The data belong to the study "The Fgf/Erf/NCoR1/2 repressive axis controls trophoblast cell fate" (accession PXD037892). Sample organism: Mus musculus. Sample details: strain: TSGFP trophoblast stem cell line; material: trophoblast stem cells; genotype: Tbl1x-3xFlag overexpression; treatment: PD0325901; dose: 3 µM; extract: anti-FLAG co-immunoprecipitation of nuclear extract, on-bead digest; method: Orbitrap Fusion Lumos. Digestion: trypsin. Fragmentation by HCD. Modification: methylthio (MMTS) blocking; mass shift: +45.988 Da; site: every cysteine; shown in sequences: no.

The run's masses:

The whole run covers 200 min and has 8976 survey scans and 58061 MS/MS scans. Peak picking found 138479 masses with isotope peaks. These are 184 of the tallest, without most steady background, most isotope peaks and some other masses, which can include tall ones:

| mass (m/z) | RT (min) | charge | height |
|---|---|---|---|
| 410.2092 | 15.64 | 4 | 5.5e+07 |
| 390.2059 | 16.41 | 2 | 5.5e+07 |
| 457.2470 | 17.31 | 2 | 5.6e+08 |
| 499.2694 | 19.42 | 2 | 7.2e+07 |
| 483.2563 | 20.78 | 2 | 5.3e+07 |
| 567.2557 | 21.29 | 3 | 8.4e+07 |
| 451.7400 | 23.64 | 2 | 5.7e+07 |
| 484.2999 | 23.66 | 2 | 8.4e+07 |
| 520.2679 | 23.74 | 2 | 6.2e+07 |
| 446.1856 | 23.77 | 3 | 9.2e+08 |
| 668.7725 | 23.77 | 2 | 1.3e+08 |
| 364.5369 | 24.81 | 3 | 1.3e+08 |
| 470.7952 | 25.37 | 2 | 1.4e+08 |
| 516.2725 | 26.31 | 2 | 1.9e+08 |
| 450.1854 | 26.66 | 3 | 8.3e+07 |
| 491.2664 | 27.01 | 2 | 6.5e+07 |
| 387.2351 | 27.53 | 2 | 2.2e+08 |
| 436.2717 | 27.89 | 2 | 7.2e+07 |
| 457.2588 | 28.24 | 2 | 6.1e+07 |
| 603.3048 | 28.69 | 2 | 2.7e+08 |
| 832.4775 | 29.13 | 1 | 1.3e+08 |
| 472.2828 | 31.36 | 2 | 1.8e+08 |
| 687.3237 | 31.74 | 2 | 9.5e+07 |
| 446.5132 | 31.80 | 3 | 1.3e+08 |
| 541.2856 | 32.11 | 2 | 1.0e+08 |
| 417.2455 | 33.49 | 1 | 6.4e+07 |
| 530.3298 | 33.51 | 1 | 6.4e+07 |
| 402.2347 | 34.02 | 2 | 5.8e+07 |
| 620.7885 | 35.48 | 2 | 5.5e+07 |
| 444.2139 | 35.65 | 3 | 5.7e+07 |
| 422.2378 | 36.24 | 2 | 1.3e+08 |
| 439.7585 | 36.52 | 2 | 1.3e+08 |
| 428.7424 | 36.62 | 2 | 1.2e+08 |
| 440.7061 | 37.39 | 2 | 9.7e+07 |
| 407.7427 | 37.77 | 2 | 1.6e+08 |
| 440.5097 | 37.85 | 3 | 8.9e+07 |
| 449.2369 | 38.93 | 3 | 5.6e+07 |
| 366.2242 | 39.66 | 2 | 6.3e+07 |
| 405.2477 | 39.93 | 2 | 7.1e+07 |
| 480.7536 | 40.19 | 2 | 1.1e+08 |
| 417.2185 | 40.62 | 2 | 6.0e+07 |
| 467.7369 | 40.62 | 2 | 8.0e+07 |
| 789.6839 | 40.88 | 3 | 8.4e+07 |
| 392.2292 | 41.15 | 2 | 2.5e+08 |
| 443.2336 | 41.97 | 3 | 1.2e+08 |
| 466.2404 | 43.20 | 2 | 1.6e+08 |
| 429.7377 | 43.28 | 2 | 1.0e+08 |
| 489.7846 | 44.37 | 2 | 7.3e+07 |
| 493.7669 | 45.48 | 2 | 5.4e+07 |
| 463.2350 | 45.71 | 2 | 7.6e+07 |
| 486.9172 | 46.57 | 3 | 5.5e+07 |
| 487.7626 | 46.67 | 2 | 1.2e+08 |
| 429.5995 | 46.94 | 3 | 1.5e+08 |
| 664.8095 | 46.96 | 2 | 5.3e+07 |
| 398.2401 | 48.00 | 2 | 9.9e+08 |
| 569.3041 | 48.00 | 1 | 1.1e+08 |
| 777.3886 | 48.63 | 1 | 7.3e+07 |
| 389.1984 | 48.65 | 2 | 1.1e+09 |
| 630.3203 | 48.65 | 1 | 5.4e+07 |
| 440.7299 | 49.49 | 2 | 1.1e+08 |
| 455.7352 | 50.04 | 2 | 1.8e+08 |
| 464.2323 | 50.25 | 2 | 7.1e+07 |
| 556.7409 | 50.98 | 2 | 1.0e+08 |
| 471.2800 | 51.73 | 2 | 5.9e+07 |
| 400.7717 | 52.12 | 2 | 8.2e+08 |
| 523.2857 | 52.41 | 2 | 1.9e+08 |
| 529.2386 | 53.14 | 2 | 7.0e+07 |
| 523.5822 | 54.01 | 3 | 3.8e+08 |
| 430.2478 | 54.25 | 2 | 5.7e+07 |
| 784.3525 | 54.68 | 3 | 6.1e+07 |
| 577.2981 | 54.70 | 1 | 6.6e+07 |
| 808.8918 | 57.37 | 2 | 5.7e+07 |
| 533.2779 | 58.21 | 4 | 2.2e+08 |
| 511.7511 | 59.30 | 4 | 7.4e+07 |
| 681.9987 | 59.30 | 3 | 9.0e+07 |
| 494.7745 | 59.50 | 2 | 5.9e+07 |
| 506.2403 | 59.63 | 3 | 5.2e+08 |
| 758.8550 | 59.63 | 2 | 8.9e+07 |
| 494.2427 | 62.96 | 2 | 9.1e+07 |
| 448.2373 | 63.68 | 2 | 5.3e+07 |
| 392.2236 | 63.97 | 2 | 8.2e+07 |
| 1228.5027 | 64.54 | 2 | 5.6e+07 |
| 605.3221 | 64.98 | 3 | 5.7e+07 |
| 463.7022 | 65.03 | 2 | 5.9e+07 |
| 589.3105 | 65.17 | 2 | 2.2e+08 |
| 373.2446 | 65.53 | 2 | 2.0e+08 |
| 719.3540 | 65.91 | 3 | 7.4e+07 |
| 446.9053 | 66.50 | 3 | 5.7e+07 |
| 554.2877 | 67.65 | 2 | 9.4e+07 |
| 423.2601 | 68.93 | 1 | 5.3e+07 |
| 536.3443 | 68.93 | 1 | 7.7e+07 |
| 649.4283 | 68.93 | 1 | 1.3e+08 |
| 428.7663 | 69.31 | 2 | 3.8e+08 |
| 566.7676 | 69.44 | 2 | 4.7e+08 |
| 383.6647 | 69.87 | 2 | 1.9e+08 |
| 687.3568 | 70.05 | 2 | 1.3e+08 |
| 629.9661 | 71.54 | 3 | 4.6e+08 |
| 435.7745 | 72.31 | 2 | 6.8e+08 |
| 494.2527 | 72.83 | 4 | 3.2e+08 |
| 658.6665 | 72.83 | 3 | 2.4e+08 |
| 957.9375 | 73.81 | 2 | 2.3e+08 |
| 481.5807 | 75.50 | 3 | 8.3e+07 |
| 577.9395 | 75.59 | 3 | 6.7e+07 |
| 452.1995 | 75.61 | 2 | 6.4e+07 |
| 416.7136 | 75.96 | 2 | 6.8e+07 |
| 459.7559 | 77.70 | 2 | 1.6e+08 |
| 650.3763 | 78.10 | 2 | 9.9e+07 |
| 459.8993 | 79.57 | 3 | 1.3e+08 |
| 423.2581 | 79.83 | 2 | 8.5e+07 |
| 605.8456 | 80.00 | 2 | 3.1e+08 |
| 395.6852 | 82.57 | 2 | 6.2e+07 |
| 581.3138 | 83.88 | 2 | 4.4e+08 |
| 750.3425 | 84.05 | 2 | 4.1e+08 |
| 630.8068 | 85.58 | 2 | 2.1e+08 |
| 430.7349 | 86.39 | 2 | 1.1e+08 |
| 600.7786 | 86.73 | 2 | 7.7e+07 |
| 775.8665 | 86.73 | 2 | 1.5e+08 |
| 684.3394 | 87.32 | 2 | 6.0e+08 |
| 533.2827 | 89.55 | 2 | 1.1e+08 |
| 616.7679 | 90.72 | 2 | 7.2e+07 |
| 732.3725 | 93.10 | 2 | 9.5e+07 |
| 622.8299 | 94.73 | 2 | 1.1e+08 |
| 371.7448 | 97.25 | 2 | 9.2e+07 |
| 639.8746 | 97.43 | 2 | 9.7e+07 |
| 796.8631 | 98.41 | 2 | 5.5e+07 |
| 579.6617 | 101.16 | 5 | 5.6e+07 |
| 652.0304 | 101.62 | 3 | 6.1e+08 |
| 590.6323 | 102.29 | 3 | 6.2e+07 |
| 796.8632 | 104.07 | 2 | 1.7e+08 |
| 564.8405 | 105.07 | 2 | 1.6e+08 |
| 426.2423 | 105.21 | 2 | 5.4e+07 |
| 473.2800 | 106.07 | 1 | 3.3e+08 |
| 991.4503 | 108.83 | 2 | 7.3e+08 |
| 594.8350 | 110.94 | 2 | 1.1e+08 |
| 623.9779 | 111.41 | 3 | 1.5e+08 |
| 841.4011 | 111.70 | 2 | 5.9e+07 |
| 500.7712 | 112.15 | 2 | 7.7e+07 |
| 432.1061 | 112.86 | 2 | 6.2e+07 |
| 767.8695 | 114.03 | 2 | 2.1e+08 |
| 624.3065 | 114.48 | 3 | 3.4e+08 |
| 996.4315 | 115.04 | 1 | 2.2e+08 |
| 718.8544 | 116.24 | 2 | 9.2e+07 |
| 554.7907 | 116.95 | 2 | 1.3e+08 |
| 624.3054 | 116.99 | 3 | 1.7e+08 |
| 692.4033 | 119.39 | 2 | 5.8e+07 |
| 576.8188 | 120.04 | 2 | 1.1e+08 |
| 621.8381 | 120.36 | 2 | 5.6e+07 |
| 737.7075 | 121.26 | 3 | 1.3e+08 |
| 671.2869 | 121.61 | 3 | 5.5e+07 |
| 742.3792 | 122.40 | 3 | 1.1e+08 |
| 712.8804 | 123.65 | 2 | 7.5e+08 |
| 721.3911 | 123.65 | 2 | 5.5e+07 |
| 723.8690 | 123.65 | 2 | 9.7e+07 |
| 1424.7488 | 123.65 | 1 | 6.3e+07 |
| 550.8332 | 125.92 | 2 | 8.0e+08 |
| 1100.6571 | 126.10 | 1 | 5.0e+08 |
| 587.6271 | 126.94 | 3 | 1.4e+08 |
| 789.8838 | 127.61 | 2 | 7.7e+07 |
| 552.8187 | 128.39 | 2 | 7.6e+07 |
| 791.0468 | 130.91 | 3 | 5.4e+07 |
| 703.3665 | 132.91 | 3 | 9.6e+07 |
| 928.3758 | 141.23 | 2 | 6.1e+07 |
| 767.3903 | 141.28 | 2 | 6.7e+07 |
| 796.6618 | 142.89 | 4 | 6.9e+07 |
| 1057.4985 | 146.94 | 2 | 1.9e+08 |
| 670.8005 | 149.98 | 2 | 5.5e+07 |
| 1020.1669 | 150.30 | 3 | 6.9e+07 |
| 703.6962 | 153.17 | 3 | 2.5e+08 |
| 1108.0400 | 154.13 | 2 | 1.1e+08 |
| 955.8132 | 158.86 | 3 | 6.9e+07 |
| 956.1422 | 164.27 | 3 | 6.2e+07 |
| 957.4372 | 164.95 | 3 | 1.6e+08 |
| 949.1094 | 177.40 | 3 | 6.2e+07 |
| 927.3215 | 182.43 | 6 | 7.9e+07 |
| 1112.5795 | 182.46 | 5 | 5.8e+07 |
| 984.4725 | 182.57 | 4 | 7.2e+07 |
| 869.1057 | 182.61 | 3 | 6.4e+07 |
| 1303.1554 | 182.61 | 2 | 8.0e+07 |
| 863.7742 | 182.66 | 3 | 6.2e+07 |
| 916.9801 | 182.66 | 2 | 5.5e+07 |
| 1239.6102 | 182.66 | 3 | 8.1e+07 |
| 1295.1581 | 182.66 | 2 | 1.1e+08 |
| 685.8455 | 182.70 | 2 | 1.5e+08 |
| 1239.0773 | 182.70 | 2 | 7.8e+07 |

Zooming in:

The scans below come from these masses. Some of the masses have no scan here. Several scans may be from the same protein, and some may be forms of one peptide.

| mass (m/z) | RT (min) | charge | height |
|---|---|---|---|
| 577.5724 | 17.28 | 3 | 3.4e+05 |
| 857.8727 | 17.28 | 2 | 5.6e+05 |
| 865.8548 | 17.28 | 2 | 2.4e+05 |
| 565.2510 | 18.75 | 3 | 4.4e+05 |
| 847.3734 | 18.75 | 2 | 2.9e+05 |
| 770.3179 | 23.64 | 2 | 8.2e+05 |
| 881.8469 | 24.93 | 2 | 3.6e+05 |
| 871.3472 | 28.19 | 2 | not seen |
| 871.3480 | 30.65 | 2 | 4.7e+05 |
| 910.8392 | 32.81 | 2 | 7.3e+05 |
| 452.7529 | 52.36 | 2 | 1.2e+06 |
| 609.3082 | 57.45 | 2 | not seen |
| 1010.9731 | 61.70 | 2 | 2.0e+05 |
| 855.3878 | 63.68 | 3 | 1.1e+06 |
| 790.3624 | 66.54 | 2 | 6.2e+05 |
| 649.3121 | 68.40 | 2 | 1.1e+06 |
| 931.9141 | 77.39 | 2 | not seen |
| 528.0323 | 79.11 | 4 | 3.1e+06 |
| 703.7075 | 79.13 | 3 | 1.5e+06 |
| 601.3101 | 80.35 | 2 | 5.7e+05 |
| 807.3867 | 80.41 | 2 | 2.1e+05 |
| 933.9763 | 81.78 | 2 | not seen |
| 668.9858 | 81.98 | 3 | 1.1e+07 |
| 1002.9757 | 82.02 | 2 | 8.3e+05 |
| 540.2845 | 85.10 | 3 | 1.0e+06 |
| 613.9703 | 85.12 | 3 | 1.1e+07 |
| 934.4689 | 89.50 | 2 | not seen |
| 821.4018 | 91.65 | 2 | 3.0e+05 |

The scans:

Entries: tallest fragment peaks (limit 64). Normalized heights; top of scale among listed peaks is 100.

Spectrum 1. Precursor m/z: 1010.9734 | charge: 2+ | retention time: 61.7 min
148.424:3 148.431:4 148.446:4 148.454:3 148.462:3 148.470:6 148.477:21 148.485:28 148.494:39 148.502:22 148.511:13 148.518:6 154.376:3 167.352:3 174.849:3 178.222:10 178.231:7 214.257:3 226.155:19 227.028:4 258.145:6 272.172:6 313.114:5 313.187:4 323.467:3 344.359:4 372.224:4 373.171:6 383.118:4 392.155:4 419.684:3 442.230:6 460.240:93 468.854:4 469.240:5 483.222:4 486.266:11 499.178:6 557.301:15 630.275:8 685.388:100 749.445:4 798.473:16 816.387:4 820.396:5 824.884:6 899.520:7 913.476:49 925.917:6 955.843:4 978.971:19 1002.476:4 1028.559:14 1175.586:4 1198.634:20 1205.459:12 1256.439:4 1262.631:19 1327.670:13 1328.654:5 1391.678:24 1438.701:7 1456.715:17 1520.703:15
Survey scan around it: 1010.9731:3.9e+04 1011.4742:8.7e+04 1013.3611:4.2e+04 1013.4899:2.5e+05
Fragment assignments:
460.240	y4
685.388	y6
798.473	y7
899.520	y8
1028.559	y9
1175.586	y10
1262.631	y11
1391.678	y12
1520.703	y13
824.884	y15²⁺
925.917	y17²⁺
258.145	b3
373.171	b4
630.275	b7
442.230	y4-H2O
1198.634	y11-CH4SO
1327.670	y12-CH4SO
1456.715	y13-CH4SO
816.387	y15-NH3²⁺
483.222	b6-H2O
1205.459	b12-H2O
978.971	precursor-CH4SO²⁺
226.155	internal PK
313.187	internal KPS
Leading candidate: LGSDGAEESM[Oxidation]ETLPKPSEK
Probability correct: 0.99
From: Nucleolar RNA helicase 2 (Ddx21, Q9JIK5)

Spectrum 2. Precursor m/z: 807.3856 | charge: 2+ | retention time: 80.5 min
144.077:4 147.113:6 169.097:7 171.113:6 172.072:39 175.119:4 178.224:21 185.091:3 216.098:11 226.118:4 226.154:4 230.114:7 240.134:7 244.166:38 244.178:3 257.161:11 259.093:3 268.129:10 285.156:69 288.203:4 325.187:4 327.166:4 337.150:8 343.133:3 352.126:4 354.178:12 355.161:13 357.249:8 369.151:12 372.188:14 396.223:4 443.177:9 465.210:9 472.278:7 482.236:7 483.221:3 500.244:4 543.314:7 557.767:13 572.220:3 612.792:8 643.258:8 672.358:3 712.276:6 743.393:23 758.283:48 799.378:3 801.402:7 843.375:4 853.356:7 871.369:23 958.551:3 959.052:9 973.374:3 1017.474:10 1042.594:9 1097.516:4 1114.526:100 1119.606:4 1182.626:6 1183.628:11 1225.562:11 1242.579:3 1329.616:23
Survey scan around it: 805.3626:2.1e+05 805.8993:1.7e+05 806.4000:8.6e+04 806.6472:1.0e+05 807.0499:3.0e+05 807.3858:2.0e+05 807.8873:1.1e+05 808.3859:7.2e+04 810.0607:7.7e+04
Fragment assignments:
147.113	y1
244.166	y2
357.249	y3
472.278	y4
543.314	y5
672.358	y6
801.402	y7
1017.474	y9
1114.526	y10
557.767	y10²⁺
1242.579	y11
1329.616	y12
172.072	b2
285.156	b3
372.188	b4
500.244	b5
226.154	y2-H2O
1225.562	y11-NH3
612.792	y11-H2O²⁺
268.129	b3-NH3
354.178	b4-H2O
355.161	b4-NH3
482.236	b5-H2O
483.221	b5-NH3
144.077	a2
257.161	a3
171.113	internal GL
185.091	internal PS
216.098	internal SQ
226.118	internal QP
259.093	internal EE
443.177	internal PSEE
572.220	internal PSEEE
643.258	internal PSEEEA
Leading candidate: NGLSQPSEEEADIPK
Probability correct: 0.99
From: Nucleolar RNA helicase 2 (Ddx21, Q9JIK5)

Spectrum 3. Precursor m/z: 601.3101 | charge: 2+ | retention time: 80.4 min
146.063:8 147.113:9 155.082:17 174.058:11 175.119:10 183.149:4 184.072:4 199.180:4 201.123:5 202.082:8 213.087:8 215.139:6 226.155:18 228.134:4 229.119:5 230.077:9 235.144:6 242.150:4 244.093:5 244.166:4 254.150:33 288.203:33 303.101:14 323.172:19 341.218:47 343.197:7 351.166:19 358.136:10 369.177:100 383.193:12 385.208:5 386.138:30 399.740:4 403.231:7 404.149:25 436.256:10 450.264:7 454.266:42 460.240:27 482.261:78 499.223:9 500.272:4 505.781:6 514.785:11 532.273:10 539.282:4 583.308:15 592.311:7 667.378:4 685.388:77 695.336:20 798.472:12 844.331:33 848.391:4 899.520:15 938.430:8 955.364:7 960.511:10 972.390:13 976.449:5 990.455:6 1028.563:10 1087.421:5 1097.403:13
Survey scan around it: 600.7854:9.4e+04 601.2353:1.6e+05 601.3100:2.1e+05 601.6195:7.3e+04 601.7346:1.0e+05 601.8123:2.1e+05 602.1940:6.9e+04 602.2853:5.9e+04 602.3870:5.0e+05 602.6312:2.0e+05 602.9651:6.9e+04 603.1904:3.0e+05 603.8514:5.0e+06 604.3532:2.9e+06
Against scan 1, the neutral mass is about 819.33 Da lighter. The peaks in common include scan 1's y4, y6, y7, y8 and y9.
Fragment assignments:
147.113	y1
460.240	y4
685.388	y6
343.197	y6²⁺
798.472	y7
399.740	y7²⁺
899.520	y8
450.264	y8²⁺
1028.563	y9
514.785	y9²⁺
174.058	b1
303.101	b2
404.149	b3
667.378	y6-H2O
505.781	y9-H2O²⁺
386.138	b3-H2O
499.223	b4-H2O
146.063	a1
592.311	precursor-H2O²⁺
539.282	internal PKPSE
Leading candidate: [Acetyl]-METLPKPSEK
Probability correct: 0.99
From: Nucleolar RNA helicase 2 (Ddx21, Q9JIK5)
Further peaks fit a co-eluting peptide: NDQCYEDIR/2 at m/z 601.23, with y1 175.119, b2 230.077, y2 288.203, b3 358.136, y3 403.231, y4 532.273, y5 695.336, y6 844.331, y7 972.390, y8 1087.421

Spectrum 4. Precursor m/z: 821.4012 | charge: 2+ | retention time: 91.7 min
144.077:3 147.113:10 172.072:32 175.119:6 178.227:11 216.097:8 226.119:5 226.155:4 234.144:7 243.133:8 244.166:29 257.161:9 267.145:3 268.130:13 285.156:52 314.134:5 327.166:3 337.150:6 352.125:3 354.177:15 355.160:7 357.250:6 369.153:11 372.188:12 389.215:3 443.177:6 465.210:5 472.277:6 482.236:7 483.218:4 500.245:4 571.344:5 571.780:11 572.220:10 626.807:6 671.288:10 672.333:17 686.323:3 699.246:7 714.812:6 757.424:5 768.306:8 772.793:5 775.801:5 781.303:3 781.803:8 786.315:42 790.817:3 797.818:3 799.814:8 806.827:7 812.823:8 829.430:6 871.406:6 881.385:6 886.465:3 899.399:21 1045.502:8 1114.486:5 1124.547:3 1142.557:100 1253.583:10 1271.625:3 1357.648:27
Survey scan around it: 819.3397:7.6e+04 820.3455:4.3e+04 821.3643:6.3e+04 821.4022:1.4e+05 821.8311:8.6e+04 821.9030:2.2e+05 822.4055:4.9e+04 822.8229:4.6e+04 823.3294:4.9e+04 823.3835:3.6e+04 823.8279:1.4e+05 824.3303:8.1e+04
Fragment assignments:
147.113	y1
244.166	y2
357.250	y3
472.277	y4
571.344	y5
829.430	y7
1045.502	y9
1142.557	y10
571.780	y10²⁺
1357.648	y12
172.072	b2
285.156	b3
372.188	b4
500.245	b5
226.155	y2-H2O
1124.547	y10-H2O
1253.583	y11-NH3
626.807	y11-H2O²⁺
267.145	b3-H2O
268.130	b3-NH3
354.177	b4-H2O
355.160	b4-NH3
482.236	b5-H2O
483.218	b5-NH3
144.077	a2
257.161	a3
216.097	internal SQ
226.119	internal QP
314.134	internal PSE
443.177	internal PSEE
572.220	internal PSEEE
671.288	internal PSEEEV
Leading candidate: NGLSQPSEEEVDIPK
Probability correct: 0.99
From: Nucleolar RNA helicase 2 (Ddx21, Q9JIK5)

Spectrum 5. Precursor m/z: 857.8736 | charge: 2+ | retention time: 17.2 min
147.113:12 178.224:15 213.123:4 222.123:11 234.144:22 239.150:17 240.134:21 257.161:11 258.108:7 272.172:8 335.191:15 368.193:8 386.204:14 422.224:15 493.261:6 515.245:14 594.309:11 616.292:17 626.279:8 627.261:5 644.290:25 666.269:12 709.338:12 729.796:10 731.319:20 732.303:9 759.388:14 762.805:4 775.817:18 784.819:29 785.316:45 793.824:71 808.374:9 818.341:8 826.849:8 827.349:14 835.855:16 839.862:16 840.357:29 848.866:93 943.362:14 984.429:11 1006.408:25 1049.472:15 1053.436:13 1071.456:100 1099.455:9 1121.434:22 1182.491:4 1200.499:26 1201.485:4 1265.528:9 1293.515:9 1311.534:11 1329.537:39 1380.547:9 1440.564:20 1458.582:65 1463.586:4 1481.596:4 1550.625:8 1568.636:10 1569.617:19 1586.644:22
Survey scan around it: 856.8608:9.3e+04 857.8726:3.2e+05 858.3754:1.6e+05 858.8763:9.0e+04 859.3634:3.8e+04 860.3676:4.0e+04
Fragment assignments:
147.113	y1
234.144	y2
335.191	y3
422.224	y4
493.261	y5
594.309	y6
709.338	y7
1071.456	y10
1200.499	y11
1329.537	y12
1458.582	y13
729.796	y13²⁺
1586.644	y14
793.824	y14²⁺
257.161	b2
386.204	b3
515.245	b4
644.290	b5
1006.408	b8
1121.434	b9
1293.515	b11
1380.547	b12
1481.596	b13
1568.636	b14
784.819	b14²⁺
1053.436	y10-H2O
1182.491	y11-H2O
1311.534	y12-H2O
1440.564	y13-H2O
1569.617	y14-NH3
785.316	y14-NH3²⁺
239.150	b2-H2O
240.134	b2-NH3
368.193	b3-H2O
626.279	b5-H2O
627.261	b5-NH3
1463.586	b13-H2O
732.303	b13-H2O²⁺
1550.625	b14-H2O
775.817	b14-H2O²⁺
616.292	a5
1265.528	a11
848.866	precursor-H2O²⁺
258.108	internal QE
Leading candidate: KQEEEPQDDTASTSK and a sodium ion in place of a proton (+21.982 Da), position not fixed by the fragments
Probability correct: 0.90
From: Nucleolar RNA helicase 2 (Ddx21, Q9JIK5)

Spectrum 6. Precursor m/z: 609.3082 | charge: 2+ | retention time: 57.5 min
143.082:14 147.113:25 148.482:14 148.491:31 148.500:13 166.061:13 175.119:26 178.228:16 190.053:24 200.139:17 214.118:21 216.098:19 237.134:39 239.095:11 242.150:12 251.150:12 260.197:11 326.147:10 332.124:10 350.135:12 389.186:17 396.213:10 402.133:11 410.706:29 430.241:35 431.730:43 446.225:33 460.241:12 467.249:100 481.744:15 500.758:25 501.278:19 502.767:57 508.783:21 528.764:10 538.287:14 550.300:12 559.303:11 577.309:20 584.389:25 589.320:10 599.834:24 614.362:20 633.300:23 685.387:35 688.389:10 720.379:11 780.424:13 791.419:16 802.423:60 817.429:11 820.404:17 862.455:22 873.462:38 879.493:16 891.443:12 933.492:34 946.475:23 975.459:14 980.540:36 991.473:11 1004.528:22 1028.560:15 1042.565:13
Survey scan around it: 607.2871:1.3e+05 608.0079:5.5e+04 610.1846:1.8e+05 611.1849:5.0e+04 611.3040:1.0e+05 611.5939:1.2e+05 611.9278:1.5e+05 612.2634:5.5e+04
Compared with scan 3, the neutral mass is about 16.00 Da heavier. The peaks in common include scan 3's y1, y4, y6 and y9. Shifted by that mass: scan 3's b1 to 190.053.
Fragment assignments:
147.113	y1
460.241	y4
685.387	y6
1028.560	y9
190.053	b1
402.133	b3-H2O
577.309	precursor-CH4SO²⁺
Leading candidate: [Acetyl]-M[Oxidation]ETLPKPSEK
Probability correct: 0.55
From: Nucleolar RNA helicase 2 (Ddx21, Q9JIK5), if the peptide is right
Further peaks fit a co-eluting peptide: SGQEEVEVDVK/2 at m/z 609.80, with y5 589.320, y6 688.389, y7 817.429, y8 946.475

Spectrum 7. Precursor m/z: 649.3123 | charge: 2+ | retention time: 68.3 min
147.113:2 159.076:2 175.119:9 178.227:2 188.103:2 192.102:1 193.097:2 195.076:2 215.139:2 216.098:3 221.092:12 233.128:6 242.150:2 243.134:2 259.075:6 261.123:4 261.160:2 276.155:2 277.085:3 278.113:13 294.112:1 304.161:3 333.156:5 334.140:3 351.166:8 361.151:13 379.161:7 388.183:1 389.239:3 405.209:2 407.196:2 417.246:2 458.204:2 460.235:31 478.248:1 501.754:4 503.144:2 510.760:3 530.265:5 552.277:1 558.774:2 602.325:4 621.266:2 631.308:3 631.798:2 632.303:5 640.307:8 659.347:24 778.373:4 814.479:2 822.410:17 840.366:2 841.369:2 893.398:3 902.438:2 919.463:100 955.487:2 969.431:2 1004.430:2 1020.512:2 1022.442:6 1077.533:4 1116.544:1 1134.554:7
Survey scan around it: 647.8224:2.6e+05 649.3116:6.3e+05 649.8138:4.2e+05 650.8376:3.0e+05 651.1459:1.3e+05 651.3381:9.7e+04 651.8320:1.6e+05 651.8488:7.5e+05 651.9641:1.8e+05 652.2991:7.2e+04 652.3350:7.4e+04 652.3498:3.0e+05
Fragment assignments:
175.119	y1
304.161	y2
417.246	y3
602.325	y5
659.347	y6
822.410	y7
919.463	y8
460.235	y8²⁺
1020.512	y9
510.760	y9²⁺
1077.533	y10
1134.554	y11
221.092	b2
278.113	b3
379.161	b4
902.438	y8-NH3
501.754	y9-H2O²⁺
530.265	y10-H2O²⁺
1116.544	y11-H2O
558.774	y11-H2O²⁺
361.151	b4-H2O
458.204	b5-H2O
621.266	b6-H2O
193.097	a2
351.166	a4
640.307	precursor-H2O²⁺
159.076	internal GT
215.139	internal IE-CO
216.098	internal GGT
233.128	internal PY-CO
242.150	internal QI
243.134	internal IE
261.123	internal PY
Leading candidate: YGGTPYGGQIER
Probability correct: 0.99
From: Nucleolar RNA helicase 2 (Ddx21, Q9JIK5)

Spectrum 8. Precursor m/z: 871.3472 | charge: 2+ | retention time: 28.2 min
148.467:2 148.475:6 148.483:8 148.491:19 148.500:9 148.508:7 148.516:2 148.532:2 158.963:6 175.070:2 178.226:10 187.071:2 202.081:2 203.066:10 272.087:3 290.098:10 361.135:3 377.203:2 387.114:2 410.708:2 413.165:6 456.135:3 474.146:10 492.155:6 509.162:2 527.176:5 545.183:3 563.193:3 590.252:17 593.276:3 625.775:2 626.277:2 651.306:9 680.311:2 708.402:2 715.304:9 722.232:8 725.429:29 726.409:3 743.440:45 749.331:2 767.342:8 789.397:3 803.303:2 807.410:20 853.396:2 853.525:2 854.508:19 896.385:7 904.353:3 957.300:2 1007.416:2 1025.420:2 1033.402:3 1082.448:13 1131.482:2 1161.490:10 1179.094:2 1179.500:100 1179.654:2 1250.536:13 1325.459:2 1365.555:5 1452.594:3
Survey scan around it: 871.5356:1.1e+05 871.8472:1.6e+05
Fragment assignments:
377.203	y3
593.276	y5
680.311	y6
767.342	y7
896.385	y8
1025.420	y9
1082.448	y10
1179.500	y11
590.252	y11²⁺
1250.536	y12
625.775	y12²⁺
1365.555	y13
1452.594	y14
203.066	b2
290.098	b3
492.155	b5
563.193	b6
749.331	y7-H2O
1007.416	y9-H2O
1161.490	y11-H2O
272.087	b3-H2O
474.146	b5-H2O
545.183	b6-H2O
175.070	a2
187.071	internal DA
361.135	internal SSDA
413.165	internal PGEE
626.277	y12²⁺+i
Leading candidate: SN[Deamidated]SSDAPGEESSSETEK
Probability correct: 0.98
From: Nucleolar RNA helicase 2 (Ddx21, Q9JIK5)

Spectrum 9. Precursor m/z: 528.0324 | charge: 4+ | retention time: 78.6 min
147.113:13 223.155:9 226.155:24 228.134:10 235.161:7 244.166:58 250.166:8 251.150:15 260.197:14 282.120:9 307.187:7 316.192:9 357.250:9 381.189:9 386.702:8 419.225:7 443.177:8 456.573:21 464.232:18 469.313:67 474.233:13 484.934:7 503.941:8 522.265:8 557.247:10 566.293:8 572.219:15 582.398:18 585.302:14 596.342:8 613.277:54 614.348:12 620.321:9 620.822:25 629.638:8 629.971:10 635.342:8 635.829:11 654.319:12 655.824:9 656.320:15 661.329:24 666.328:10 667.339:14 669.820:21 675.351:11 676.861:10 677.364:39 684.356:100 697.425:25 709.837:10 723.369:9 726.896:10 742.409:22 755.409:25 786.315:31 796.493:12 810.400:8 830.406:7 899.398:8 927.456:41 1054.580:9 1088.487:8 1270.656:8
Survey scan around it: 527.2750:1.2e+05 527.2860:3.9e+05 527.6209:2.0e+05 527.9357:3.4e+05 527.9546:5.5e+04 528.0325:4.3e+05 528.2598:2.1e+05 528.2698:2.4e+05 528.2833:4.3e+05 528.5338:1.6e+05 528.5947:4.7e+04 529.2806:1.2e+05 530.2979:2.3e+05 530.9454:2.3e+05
Fragment assignments:
147.113	y1
244.166	y2
469.313	y4
235.161	y4²⁺
582.398	y5
697.425	y6
796.493	y7
1054.580	y9
1270.656	y11
635.829	y11²⁺
684.356	y12²⁺
456.573	y12³⁺
614.348	b6
742.409	b7
226.155	y2-H2O
675.351	y12-H2O²⁺
596.342	b6-H2O
443.177	internal PSEE
572.219	internal PSEEE
Leading candidate: LKN[Deamidated]GLSQPSEEEVDIPKPK
Probability correct: 0.98
From: Nucleolar RNA helicase 2 (Ddx21, Q9JIK5)

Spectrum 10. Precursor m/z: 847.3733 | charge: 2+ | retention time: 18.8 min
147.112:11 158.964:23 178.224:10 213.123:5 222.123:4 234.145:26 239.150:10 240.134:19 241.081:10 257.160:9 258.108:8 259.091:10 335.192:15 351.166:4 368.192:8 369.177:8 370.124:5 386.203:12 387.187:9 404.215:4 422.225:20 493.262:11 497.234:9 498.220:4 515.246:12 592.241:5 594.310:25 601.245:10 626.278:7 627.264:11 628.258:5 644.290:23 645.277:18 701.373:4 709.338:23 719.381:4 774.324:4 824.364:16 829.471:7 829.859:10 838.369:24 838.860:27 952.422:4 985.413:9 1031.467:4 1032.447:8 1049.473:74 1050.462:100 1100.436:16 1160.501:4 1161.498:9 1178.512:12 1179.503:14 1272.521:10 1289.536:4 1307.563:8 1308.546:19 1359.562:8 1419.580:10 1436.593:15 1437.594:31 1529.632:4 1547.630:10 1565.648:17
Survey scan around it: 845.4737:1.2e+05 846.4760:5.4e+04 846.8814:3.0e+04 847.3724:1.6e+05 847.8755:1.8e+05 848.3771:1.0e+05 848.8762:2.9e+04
Compared with scan 5, the neutral mass is about 21.00 Da lighter. The peaks in common include scan 5's b5, y1, y2, y3, y4, y5, y6 and y7. Moved by the same mass: that scan's b8 to 985.413, b9 to 1100.436, b11 to 1272.521, b12 to 1359.562, b14 to 1547.630.
Fragment assignments:
147.112	y1
234.145	y2
335.192	y3
422.225	y4
493.262	y5
594.310	y6
709.338	y7
824.364	y8
1050.462	y10
1179.503	y11
1308.546	y12
1437.594	y13
1565.648	y14
257.160	b2
386.203	b3
515.246	b4
644.290	b5
985.413	b8
1100.436	b9
601.245	b10²⁺
1272.521	b11
1359.562	b12
1547.630	b14
774.324	b14²⁺
404.215	y4-H2O
1032.447	y10-H2O
1161.498	y11-H2O
1419.580	y13-H2O
239.150	b2-H2O
240.134	b2-NH3
368.192	b3-H2O
369.177	b3-NH3
497.234	b4-H2O
498.220	b4-NH3
626.278	b5-H2O
627.264	b5-NH3
592.241	b10-H2O²⁺
628.258	b11-NH3²⁺
1529.632	b14-H2O
838.369	precursor-H2O²⁺
838.860	precursor-NH3²⁺
241.081	internal EE-H2O
258.108	internal QE
259.091	internal EE
Leading candidate: KQEEEPQ[Deamidated]DDTASTSK
Probability correct: 0.75
From: Nucleolar RNA helicase 2 (Ddx21, Q9JIK5), if the peptide is right

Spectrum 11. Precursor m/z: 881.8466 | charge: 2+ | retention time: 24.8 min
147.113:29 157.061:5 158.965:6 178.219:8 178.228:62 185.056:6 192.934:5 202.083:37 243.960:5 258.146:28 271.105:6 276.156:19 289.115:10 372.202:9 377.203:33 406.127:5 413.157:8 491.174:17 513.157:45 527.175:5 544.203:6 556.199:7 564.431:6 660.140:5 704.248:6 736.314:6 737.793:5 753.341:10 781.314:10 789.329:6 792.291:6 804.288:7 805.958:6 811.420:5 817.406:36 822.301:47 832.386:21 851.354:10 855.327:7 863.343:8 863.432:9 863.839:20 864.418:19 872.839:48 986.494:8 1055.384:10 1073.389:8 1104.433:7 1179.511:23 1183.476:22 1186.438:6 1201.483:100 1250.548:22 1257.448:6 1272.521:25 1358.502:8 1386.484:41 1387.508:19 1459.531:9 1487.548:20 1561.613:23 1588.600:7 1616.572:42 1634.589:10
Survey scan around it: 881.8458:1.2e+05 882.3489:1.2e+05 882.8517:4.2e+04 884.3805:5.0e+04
Fragment assignments:
147.113	y1
276.156	y2
377.203	y3
789.329	y7
1104.433	y10
1201.483	y11
1272.521	y12
737.793	y14²⁺
1561.613	y15
781.314	y15²⁺
202.083	b2
289.115	b3
491.174	b5
1386.484	b14
1487.548	b15
1616.572	b16
258.146	y2-H2O
1183.476	y11-H2O
185.056	b2-NH3
271.105	b3-H2O
544.203	b6-H2O
1358.502	a14
872.839	precursor-H2O²⁺
Leading candidate: SNSSDAPGEESSSETEK with a sodium ion in place of a proton (+21.982 Da); the site is not settled
Probability correct: 0.90
From: Nucleolar RNA helicase 2 (Ddx21, Q9JIK5)

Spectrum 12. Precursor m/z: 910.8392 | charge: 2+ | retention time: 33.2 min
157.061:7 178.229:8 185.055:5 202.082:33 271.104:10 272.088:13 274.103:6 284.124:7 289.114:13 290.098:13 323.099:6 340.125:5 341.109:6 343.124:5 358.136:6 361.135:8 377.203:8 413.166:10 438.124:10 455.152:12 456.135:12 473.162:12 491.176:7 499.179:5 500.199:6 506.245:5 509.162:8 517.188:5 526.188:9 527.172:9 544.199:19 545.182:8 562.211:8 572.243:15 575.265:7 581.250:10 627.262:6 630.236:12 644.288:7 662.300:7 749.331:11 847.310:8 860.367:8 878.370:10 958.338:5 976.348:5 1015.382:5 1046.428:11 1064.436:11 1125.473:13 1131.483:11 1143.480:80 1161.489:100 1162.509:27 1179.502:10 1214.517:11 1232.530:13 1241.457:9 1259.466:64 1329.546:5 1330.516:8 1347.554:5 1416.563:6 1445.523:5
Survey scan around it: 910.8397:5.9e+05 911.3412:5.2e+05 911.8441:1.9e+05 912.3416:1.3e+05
Compared with scan 11, this peptide measures about 57.99 Da heavier. The peaks in common include that scan's b2, b3, b5 and y3. Shifted by that mass: scan 11's y7 to 847.310, y11 to 1259.466, y12 to 1330.516.
Fragment assignments:
377.203	y3
506.245	y4
847.310	y7
976.348	y8
1259.466	y11
630.236	y11²⁺
1330.516	y12
1445.523	y13
202.082	b2
289.114	b3
491.176	b5
562.211	b6
575.265	y5-H3PO4
662.300	y6-H3PO4
749.331	y7-H3PO4
878.370	y8-H3PO4
958.338	y8-H2O
1064.436	y10-H3PO4
1161.489	y11-H3PO4
1241.457	y11-H2O
581.250	y11-H3PO4²⁺
1232.530	y12-H3PO4
1347.554	y13-H3PO4
185.055	b2-NH3
271.104	b3-H2O
272.088	b3-NH3
358.136	b4-H2O
473.162	b5-H2O
544.199	b6-H2O
545.182	b6-NH3
274.103	internal SDA
284.124	internal DAP
290.098	internal SSD
361.135	internal SSDA
413.166	internal PGEE
500.199	internal PGEES
Leading candidate: SNSSDAPGEESSS[Phospho]ETEK
Probability correct: 0.85
Lower-ranked matches: SNSSDAPGEESS[Phospho]SETEK (prob. 0.10)
These differ only in where the modification sits.
From: Nucleolar RNA helicase 2 (Ddx21, Q9JIK5)

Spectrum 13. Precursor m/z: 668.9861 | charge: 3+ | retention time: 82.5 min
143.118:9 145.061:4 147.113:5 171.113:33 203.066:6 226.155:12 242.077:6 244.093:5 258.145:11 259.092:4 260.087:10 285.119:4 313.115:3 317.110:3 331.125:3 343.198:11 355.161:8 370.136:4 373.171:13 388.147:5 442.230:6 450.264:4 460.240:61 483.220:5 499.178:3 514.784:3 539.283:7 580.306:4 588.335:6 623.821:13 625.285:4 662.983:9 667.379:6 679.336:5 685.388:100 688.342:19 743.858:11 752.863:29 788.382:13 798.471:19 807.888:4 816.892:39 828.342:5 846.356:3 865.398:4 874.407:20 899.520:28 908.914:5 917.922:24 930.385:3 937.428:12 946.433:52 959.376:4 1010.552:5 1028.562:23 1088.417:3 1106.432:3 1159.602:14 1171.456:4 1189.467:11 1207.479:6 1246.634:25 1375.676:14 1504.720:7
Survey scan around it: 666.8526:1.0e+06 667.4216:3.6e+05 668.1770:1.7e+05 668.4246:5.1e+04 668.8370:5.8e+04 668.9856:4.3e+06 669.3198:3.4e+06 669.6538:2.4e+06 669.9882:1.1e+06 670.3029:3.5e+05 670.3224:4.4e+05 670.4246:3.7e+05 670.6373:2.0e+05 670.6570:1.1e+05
Against scan 1, this peptide measures about 16.00 Da lighter. Recurring here: that scan's b3, b4, y4, y6, y7, y8 and y9. Moved by the same mass, divided by the ion's charge: that scan's y10 to 1159.602, y11 to 1246.634, y12 to 1375.676, y13 to 1504.720, y15²⁺ to 816.892.
Fragment assignments:
147.113	y1
460.240	y4
588.335	y5
685.388	y6
343.198	y6²⁺
798.471	y7
899.520	y8
450.264	y8²⁺
1028.562	y9
514.784	y9²⁺
1159.602	y10
580.306	y10²⁺
1246.634	y11
623.821	y11²⁺
1375.676	y12
688.342	y12²⁺
1504.720	y13
752.863	y13²⁺
788.382	y14²⁺
816.892	y15²⁺
874.407	y16²⁺
917.922	y17²⁺
946.433	y18²⁺
171.113	b2
258.145	b3
373.171	b4
1106.432	b11
1207.479	b12
865.398	b17²⁺
442.230	y4-H2O
667.379	y6-H2O
1010.552	y9-H2O
679.336	y12-H2O²⁺
743.858	y13-H2O²⁺
807.888	y15-H2O²⁺
908.914	y17-H2O²⁺
937.428	y18-H2O²⁺
355.161	b4-H2O
483.220	b6-H2O
828.342	b9-H2O
959.376	b10-H2O
1088.417	b11-H2O
1189.467	b12-H2O
143.118	a2
662.983	precursor-H2O³⁺
145.061	internal GS
203.066	internal SD
226.155	internal PK
242.077	internal GSD-H2O
244.093	internal DGA
259.092	internal EE
260.087	internal GSD
317.110	internal GSDG
331.125	internal SDGA
539.283	internal PKPSE
Leading candidate: LGSDGAEESMETLPKPSEK
Probability correct: 0.99
From: Nucleolar RNA helicase 2 (Ddx21, Q9JIK5)

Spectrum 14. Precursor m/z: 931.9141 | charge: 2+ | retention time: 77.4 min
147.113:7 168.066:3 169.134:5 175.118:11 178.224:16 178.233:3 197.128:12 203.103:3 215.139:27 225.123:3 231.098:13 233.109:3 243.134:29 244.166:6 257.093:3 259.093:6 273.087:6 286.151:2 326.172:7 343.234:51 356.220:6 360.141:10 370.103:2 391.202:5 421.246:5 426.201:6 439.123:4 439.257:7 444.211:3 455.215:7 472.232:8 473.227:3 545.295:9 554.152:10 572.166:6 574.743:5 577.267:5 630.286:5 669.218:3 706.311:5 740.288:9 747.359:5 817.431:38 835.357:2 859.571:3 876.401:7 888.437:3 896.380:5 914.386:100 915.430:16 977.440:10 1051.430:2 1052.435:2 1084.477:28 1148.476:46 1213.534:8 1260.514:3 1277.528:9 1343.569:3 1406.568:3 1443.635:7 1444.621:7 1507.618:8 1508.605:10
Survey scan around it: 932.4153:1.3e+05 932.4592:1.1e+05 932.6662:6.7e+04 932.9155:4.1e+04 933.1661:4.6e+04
Fragment assignments:
147.113	y1
244.166	y2
391.202	y3
577.267	y5
706.311	y6
835.357	y7
1051.430	y9
1148.476	y10
574.743	y10²⁺
1277.528	y11
1406.568	y12
1507.618	y13
243.134	b2
356.220	b3
1084.477	y10-CH4SO
1213.534	y11-CH4SO
225.123	b2-H2O
439.257	b4-H2O
215.139	a2
360.141	internal TEE
473.227	internal ITEE
1052.435	y9+i
Leading candidate: EIITEEPSEEEADM[Oxidation]PK
Probability correct: 0.99
From: Nucleolar RNA helicase 2 (Ddx21, Q9JIK5)

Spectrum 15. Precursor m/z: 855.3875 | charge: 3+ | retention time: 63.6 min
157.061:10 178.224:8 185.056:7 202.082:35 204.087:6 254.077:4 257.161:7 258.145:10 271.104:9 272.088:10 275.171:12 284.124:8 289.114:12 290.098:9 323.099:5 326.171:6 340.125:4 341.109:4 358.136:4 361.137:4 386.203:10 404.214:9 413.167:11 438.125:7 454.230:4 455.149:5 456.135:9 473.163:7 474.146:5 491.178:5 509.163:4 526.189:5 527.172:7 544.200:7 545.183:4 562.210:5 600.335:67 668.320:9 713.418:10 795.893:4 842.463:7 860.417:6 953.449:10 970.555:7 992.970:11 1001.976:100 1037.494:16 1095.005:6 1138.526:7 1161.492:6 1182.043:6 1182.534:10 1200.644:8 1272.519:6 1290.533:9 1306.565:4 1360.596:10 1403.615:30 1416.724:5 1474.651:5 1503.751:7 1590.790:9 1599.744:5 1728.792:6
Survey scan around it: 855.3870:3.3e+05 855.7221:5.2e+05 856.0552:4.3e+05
Relative to scan 12, the neutral mass is about 743.48 Da heavier. Shared peaks include scan 12's b2, b3, b5 and b6. Shifted by that mass, divided by the ion's charge: scan 12's y7 to 1590.790 (y14 here), y11²⁺ to 1001.976 (y18²⁺ here).
Fragment assignments:
275.171	y2
404.214	y3
600.335	y5
713.418	y6
842.463	y7
970.555	y8
1200.644	y10
1416.724	y12
1503.751	y13
1590.790	y14
795.893	y14²⁺
860.417	y15²⁺
953.449	y17²⁺
1001.976	y18²⁺
1037.494	y19²⁺
1095.005	y20²⁺
1138.526	y21²⁺
1182.043	y22²⁺
202.082	b2
289.114	b3
491.178	b5
562.210	b6
257.161	y2-H2O
258.145	y2-NH3
386.203	y3-H2O
992.970	y18-H2O²⁺
185.056	b2-NH3
271.104	b3-H2O
272.088	b3-NH3
358.136	b4-H2O
473.163	b5-H2O
474.146	b5-NH3
544.200	b6-H2O
545.183	b6-NH3
284.124	internal DAP
290.098	internal SSD
326.171	internal PVE
361.137	internal SSDA
413.167	internal PGEE
454.230	internal PVEQ
Leading candidate: SNSSDAPGEESSSETEKEIPVEQK
Probability correct: 0.99
From: Nucleolar RNA helicase 2 (Ddx21, Q9JIK5)

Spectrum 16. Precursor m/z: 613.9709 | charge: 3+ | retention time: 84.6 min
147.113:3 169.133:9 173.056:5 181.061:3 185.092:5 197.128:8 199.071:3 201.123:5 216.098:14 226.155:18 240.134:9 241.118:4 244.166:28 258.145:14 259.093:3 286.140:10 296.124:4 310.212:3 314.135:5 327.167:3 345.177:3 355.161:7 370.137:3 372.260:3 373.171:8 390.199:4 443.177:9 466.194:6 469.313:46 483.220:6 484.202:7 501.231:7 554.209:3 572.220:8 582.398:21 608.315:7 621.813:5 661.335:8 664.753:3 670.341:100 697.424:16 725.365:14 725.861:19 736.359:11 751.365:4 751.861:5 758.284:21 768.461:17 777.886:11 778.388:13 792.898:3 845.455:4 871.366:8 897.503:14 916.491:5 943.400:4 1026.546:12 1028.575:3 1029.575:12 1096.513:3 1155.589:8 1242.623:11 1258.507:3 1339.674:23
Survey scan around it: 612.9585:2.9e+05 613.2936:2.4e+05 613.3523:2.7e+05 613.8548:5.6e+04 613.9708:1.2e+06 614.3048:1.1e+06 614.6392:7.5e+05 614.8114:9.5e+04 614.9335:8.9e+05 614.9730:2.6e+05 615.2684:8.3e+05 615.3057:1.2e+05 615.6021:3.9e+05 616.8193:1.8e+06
Fragment assignments:
147.113	y1
244.166	y2
372.260	y3
469.313	y4
582.398	y5
697.424	y6
768.461	y7
897.503	y8
1026.546	y9
1155.589	y10
1242.623	y11
621.813	y11²⁺
1339.674	y12
670.341	y12²⁺
777.886	y14²⁺
173.056	b2
286.140	b3
373.171	b4
501.231	b5
943.400	b9
1258.507	b12
226.155	y2-H2O
661.335	y12-H2O²⁺
725.365	y13-H2O²⁺
725.861	y13-NH3²⁺
355.161	b4-H2O
483.220	b5-H2O
484.202	b5-NH3
258.145	a3
345.177	a4
185.092	internal PS
201.123	internal LS
216.098	internal SQ
259.093	internal EE
296.124	internal PSE-H2O
314.135	internal PSE
443.177	internal PSEE
572.220	internal PSEEE
778.388	y14²⁺+i
Leading candidate: N[Deamidated]GLSQPSEEEADIPKPK
Probability correct: 0.98
From: Nucleolar RNA helicase 2 (Ddx21, Q9JIK5)

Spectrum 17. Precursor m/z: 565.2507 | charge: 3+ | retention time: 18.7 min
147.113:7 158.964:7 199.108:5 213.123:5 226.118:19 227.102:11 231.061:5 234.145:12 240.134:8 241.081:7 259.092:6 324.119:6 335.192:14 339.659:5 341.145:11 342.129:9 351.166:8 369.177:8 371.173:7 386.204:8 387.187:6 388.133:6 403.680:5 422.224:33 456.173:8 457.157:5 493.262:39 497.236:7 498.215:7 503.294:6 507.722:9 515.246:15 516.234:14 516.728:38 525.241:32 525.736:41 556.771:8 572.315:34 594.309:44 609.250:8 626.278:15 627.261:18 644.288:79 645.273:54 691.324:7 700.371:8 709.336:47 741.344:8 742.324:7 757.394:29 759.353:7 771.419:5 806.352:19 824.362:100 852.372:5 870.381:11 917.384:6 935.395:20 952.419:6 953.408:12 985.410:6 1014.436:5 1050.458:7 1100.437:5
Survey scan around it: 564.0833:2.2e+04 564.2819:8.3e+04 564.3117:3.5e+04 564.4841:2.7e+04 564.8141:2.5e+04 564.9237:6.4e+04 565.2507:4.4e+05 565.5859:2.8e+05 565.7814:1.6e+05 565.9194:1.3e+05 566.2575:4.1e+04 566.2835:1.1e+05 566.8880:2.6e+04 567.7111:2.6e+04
Relative to scan 5, the neutral mass is about 21.00 Da lighter. Recurring here: scan 5's b5, y1, y2, y3, y4, y5, y6 and y7. Shifted by that mass: scan 5's b8 to 985.410, b9 to 1100.437, y10 to 1050.458.
Fragment assignments:
147.113	y1
234.145	y2
335.192	y3
422.224	y4
493.262	y5
594.309	y6
709.336	y7
824.362	y8
953.408	y9
1050.458	y10
525.736	y10²⁺
386.204	b3
515.246	b4
644.288	b5
741.344	b6
371.173	b6²⁺
870.381	b7
985.410	b8
1100.437	b9
691.324	y7-H2O
806.352	y8-H2O
403.680	y8-H2O²⁺
935.395	y9-H2O
516.728	y10-H2O²⁺
240.134	b2-NH3
369.177	b3-NH3
497.236	b4-H2O
498.215	b4-NH3
626.278	b5-H2O
627.261	b5-NH3
852.372	b7-H2O
199.108	internal EP-CO
227.102	internal EP
231.061	internal DD
241.081	internal EE-H2O
259.092	internal EE
342.129	internal PQ[Deamidated]D
388.133	internal EEE
457.157	internal PQ[Deamidated]DD
Leading candidate: KQEEEPQ[Deamidated]DDTASTSK
Probability correct: 0.98
From: Nucleolar RNA helicase 2 (Ddx21, Q9JIK5)

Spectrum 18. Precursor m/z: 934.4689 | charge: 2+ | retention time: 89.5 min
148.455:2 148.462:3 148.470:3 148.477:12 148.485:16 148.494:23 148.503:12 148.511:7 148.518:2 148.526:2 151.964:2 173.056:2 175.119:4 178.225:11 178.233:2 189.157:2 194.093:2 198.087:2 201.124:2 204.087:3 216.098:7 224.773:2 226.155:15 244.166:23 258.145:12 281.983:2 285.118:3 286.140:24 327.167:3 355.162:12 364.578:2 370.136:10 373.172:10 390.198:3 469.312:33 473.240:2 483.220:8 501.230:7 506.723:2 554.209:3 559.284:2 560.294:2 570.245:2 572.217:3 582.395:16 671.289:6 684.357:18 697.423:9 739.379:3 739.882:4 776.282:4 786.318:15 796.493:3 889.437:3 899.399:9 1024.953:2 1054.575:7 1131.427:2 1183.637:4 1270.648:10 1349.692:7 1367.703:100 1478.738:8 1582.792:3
Relative to scan 9, this peptide measures about 241.18 Da lighter. Shared peaks include scan 9's y2, y4, y5, y6, y7, y9, y11 and y12²⁺. Moved by the same mass: that scan's b6 to 373.172 (b4 here), b7 to 501.230 (b5 here).
Fragment assignments:
244.166	y2
469.312	y4
582.395	y5
697.423	y6
796.493	y7
1054.575	y9
1270.648	y11
1367.703	y12
684.357	y12²⁺
1582.792	y14
173.056	b2
286.140	b3
373.172	b4
501.230	b5
226.155	y2-H2O
1349.692	y12-H2O
1478.738	y13-NH3
739.379	y13-H2O²⁺
355.162	b4-H2O
483.220	b5-H2O
258.145	a3
198.087	internal SQ-H2O
201.124	internal LS
216.098	internal SQ
572.217	internal PSEEE
671.289	internal PSEEEV
739.882	y13-H2O²⁺+i
Leading candidate: N[Deamidated]GLSQPSEEEVDIPKPK
Probability correct: 0.98
From: Nucleolar RNA helicase 2 (Ddx21, Q9JIK5)

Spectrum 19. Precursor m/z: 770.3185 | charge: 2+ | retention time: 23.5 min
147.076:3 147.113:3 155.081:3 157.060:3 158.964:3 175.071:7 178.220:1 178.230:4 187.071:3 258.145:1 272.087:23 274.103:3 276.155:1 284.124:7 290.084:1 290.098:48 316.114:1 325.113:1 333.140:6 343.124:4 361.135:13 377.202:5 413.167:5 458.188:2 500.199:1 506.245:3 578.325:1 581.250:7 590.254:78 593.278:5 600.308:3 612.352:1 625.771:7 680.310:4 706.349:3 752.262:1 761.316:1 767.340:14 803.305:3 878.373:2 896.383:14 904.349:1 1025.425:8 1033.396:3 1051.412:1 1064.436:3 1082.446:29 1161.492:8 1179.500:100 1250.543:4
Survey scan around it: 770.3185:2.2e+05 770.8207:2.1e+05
Compared with scan 8, the neutral mass is about 202.06 Da lighter. Recurring here: scan 8's y7, y8, y9, y10, y11, y11²⁺, y12 and y12²⁺. Moved by the same mass: that scan's b5 to 290.098 (b3 here), b6 to 361.135 (b4 here).
Fragment assignments:
147.113	y1
276.155	y2
377.202	y3
506.245	y4
593.278	y5
680.310	y6
767.340	y7
896.383	y8
1025.425	y9
1082.446	y10
1179.500	y11
590.254	y11²⁺
1250.543	y12
625.771	y12²⁺
175.071	b2
290.098	b3
361.135	b4
458.188	b5
258.145	y2-H2O
878.373	y8-H2O
1064.436	y10-H2O
1161.492	y11-H2O
581.250	y11-H2O²⁺
157.060	b2-H2O
272.087	b3-H2O
343.124	b4-H2O
147.076	a2
333.140	a4
761.316	precursor-H2O²⁺
155.081	internal PG
187.071	internal DA
274.103	internal SDA
284.124	internal DAP
316.114	internal GEE
413.167	internal PGEE
500.199	internal PGEES
Leading candidate: SSDAPGEESSSETEK
Probability correct: 0.99
From: Nucleolar RNA helicase 2 (Ddx21, Q9JIK5)

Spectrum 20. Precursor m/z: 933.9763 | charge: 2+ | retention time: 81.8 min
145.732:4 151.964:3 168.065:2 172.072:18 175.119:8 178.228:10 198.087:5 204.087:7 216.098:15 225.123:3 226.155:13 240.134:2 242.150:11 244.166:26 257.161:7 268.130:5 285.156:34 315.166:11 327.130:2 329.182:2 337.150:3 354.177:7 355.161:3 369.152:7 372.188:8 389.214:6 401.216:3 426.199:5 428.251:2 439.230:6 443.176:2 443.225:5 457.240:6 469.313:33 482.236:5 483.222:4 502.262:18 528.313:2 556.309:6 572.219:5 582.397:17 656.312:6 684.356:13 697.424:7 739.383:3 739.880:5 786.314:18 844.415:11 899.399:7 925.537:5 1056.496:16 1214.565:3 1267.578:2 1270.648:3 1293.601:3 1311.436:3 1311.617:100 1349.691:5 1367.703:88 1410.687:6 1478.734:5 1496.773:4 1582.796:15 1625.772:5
Compared with scan 18, the neutral mass is about 0.99 Da lighter. Shared peaks include scan 18's y2, y4, y5, y6, y11, y12, y12²⁺ and y14. Shifted by that mass: scan 18's b2 to 172.072, b3 to 285.156, b4 to 372.188.
Fragment assignments:
244.166	y2
469.313	y4
582.397	y5
697.424	y6
925.537	y8
1270.648	y11
1367.703	y12
684.356	y12²⁺
1582.796	y14
172.072	b2
285.156	b3
372.188	b4
226.155	y2-H2O
1349.691	y12-H2O
1478.734	y13-NH3
739.383	y13-H2O²⁺
268.130	b3-NH3
354.177	b4-H2O
355.161	b4-NH3
482.236	b5-H2O
483.222	b5-NH3
257.161	a3
198.087	internal SQ-H2O
216.098	internal SQ
329.182	internal LSQ
443.176	internal PSEE
572.219	internal PSEEE
Leading candidate: NGLSQPSEEEVDIPKPK
Probability correct: 0.99
From: Nucleolar RNA helicase 2 (Ddx21, Q9JIK5)

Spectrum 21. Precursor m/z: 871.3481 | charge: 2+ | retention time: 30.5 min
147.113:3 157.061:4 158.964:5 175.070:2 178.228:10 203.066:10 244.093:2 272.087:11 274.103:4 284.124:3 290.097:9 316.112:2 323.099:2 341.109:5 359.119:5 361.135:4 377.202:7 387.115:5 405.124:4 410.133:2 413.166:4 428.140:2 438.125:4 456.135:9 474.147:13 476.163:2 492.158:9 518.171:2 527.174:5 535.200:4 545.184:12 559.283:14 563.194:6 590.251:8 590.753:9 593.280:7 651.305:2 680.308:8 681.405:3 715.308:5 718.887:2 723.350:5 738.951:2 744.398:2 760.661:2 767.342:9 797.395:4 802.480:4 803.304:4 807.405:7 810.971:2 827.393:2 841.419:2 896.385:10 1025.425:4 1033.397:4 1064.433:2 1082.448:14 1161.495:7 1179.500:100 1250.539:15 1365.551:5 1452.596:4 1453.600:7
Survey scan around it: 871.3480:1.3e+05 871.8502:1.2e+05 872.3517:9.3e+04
Same precursor as scan 8, but 2 min later. The peaks in common include that scan's y7, y8, y9, y10, y11, y11²⁺, y12 and y14.
Fragment assignments:
147.113	y1
377.202	y3
593.280	y5
680.308	y6
767.342	y7
896.385	y8
1025.425	y9
1082.448	y10
1179.500	y11
590.251	y11²⁺
1250.539	y12
1452.596	y14
203.066	b2
290.097	b3
492.158	b5
563.194	b6
1064.433	y10-H2O
1161.495	y11-H2O
272.087	b3-H2O
359.119	b4-H2O
474.147	b5-H2O
545.184	b6-H2O
175.070	a2
535.200	a6
274.103	internal SDA
284.124	internal DAP
316.112	internal GEE
361.135	internal SSDA
405.124	internal N[Deamidated]SSD
413.166	internal PGEE
590.753	y11²⁺+i
Leading candidate: SN[Deamidated]SSDAPGEESSSETEK
Probability correct: 0.98
From: Nucleolar RNA helicase 2 (Ddx21, Q9JIK5)

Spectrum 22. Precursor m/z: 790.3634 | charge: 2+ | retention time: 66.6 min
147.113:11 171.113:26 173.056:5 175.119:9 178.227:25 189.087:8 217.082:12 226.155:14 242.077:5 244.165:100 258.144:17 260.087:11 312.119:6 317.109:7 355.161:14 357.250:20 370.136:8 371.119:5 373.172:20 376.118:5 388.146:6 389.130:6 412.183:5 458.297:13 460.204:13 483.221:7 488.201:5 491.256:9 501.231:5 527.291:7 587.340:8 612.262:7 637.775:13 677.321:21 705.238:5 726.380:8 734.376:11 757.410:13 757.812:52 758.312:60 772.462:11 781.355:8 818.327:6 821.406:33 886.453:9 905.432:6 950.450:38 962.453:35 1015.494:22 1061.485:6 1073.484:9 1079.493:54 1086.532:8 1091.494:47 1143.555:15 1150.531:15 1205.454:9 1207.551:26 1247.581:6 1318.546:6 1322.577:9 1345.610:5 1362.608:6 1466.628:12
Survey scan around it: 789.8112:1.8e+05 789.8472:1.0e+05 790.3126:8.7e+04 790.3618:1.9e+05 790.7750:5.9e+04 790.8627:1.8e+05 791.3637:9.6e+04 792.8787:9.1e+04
Relative to scan 1, this peptide measures about 441.22 Da lighter. Recurring here: scan 1's b3 and b4. Shifted by that mass: that scan's y6 to 244.165 (y2 here), y7 to 357.250 (y3 here), y8 to 458.297 (y4 here), y9 to 587.340 (y5 here), y10 to 734.376 (y6 here).
Fragment assignments:
147.113	y1
244.165	y2
357.250	y3
458.297	y4
587.340	y5
734.376	y6
821.406	y7
950.450	y8
1079.493	y9
1150.531	y10
1207.551	y11
1322.577	y12
1466.628	y14
171.113	b2
258.144	b3
373.172	b4
501.231	b6
226.155	y2-H2O
757.410	y7-CH4SO
886.453	y8-CH4SO
1015.494	y9-CH4SO
1061.485	y9-H2O
1086.532	y10-CH4SO
1143.555	y11-CH4SO
1345.610	y13-CH4SO
355.161	b4-H2O
412.183	b5-H2O
483.221	b6-H2O
612.262	b7-H2O
1205.454	b12-H2O
1318.546	b13-H2O
781.355	precursor-H2O²⁺
173.056	internal DG
189.087	internal ES-CO
217.082	internal ES
242.077	internal GSD-H2O
260.087	internal GSD
317.109	internal GSDG
Leading candidate: LGSDGAEESM[Oxidation]ETLPK
Probability correct: 0.99
From: Nucleolar RNA helicase 2 (Ddx21, Q9JIK5)

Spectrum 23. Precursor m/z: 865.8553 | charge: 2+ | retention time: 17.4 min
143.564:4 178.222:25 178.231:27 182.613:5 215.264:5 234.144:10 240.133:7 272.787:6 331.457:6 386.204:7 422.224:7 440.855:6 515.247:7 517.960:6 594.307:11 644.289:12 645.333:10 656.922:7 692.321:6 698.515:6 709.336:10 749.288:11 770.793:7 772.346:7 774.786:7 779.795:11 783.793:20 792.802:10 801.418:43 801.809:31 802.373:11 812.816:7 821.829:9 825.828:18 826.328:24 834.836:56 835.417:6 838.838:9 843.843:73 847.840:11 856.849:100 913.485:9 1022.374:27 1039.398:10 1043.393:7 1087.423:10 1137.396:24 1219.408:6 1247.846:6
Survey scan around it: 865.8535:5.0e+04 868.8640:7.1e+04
Relative to scan 5, the neutral mass is about 15.96 Da heavier. Recurring here: that scan's b3, b4, b5, y2, y4, y6 and y7. Moved by the same mass, divided by the ion's charge: scan 5's b8 to 1022.374, b9 to 1137.396, b14²⁺ to 792.802, y10 to 1087.423, y14²⁺ to 801.809.
Fragment assignments:
234.144	y2
422.224	y4
594.307	y6
709.336	y7
1087.423	y10
801.809	y14²⁺
386.204	b3
515.247	b4
644.289	b5
1022.374	b8
1137.396	b9
749.288	b13²⁺
792.802	b14²⁺
240.133	b2-NH3
783.793	b14-H2O²⁺
856.849	precursor-H2O²⁺
Leading candidate: KQEEEPQDDTASTSK and a calcium ion in place of two protons (+37.947 Da), position not fixed by the fragments
Probability correct: 0.90
From: Nucleolar RNA helicase 2 (Ddx21, Q9JIK5)

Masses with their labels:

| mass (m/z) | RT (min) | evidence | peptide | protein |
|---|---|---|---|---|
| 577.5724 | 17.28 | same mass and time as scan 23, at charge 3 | KQEEEPQDDTASTSK + a calcium ion in place of two protons (+37.947 Da) (site open) | Ddx21 |
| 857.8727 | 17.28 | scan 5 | KQEEEPQDDTASTSK with a sodium ion in place of a proton (+21.982 Da) (unlocalised) | Ddx21 |
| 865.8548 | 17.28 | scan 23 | KQEEEPQDDTASTSK with a calcium ion in place of two protons (+37.947 Da) (unlocalised) | Ddx21 |
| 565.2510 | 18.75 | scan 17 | KQEEEPQ[Deamidated]DDTASTSK | Ddx21 |
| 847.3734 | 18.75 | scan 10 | KQEEEPQ[Deamidated]DDTASTSK (uncertain) | Ddx21, if the peptide is right |
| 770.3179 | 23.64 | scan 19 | SSDAPGEESSSETEK | Ddx21 |
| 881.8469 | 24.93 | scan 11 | SNSSDAPGEESSSETEK and a sodium ion in place of a proton (+21.982 Da), position not fixed by the fragments | Ddx21 |
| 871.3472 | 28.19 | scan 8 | SN[Deamidated]SSDAPGEESSSETEK | Ddx21 |
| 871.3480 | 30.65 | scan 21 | SN[Deamidated]SSDAPGEESSSETEK | Ddx21 |
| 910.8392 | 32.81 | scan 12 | SNSSDAPGEESSS[Phospho]ETEK (site uncertain) | Ddx21 |
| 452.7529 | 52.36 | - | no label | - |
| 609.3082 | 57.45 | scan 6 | [Acetyl]-M[Oxidation]ETLPKPSEK (uncertain) | Ddx21, if the peptide is right |
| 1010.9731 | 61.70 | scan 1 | LGSDGAEESM[Oxidation]ETLPKPSEK | Ddx21 |
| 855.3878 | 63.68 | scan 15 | SNSSDAPGEESSSETEKEIPVEQK | Ddx21 |
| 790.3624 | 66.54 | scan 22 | LGSDGAEESM[Oxidation]ETLPK | Ddx21 |
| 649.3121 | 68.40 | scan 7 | YGGTPYGGQIER | Ddx21 |
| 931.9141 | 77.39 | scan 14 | EIITEEPSEEEADM[Oxidation]PK | Ddx21 |
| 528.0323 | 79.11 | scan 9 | LKN[Deamidated]GLSQPSEEEVDIPKPK | Ddx21 |
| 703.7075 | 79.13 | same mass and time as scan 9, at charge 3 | LKN[Deamidated]GLSQPSEEEVDIPKPK | Ddx21 |
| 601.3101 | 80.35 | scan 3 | [Acetyl]-METLPKPSEK | Ddx21 |
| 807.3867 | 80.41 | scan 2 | NGLSQPSEEEADIPK | Ddx21 |
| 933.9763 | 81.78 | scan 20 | NGLSQPSEEEVDIPKPK | Ddx21 |
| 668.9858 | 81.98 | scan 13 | LGSDGAEESMETLPKPSEK | Ddx21 |
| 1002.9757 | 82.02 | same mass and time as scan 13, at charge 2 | LGSDGAEESMETLPKPSEK | Ddx21 |
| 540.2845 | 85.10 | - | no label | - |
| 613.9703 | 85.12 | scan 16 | N[Deamidated]GLSQPSEEEADIPKPK | Ddx21 |
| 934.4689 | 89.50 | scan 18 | N[Deamidated]GLSQPSEEEVDIPKPK | Ddx21 |
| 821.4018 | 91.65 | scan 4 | NGLSQPSEEEVDIPK | Ddx21 |

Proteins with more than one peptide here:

- Scans 1, 2, 3, 4, 5, 7, 8, 9, 11, 12, 13, 14, 15, 16, 17, 18, 19, 20, 21, 22 and 23: 14 peptides of Nucleolar RNA helicase 2 (Ddx21, Q9JIK5). These scans cover residues 11-29, 78-92, 111-126, 149-165, 184-202, 233-256 and 365-376 of its 851 residues. Scans 6 and 10 may belong here too.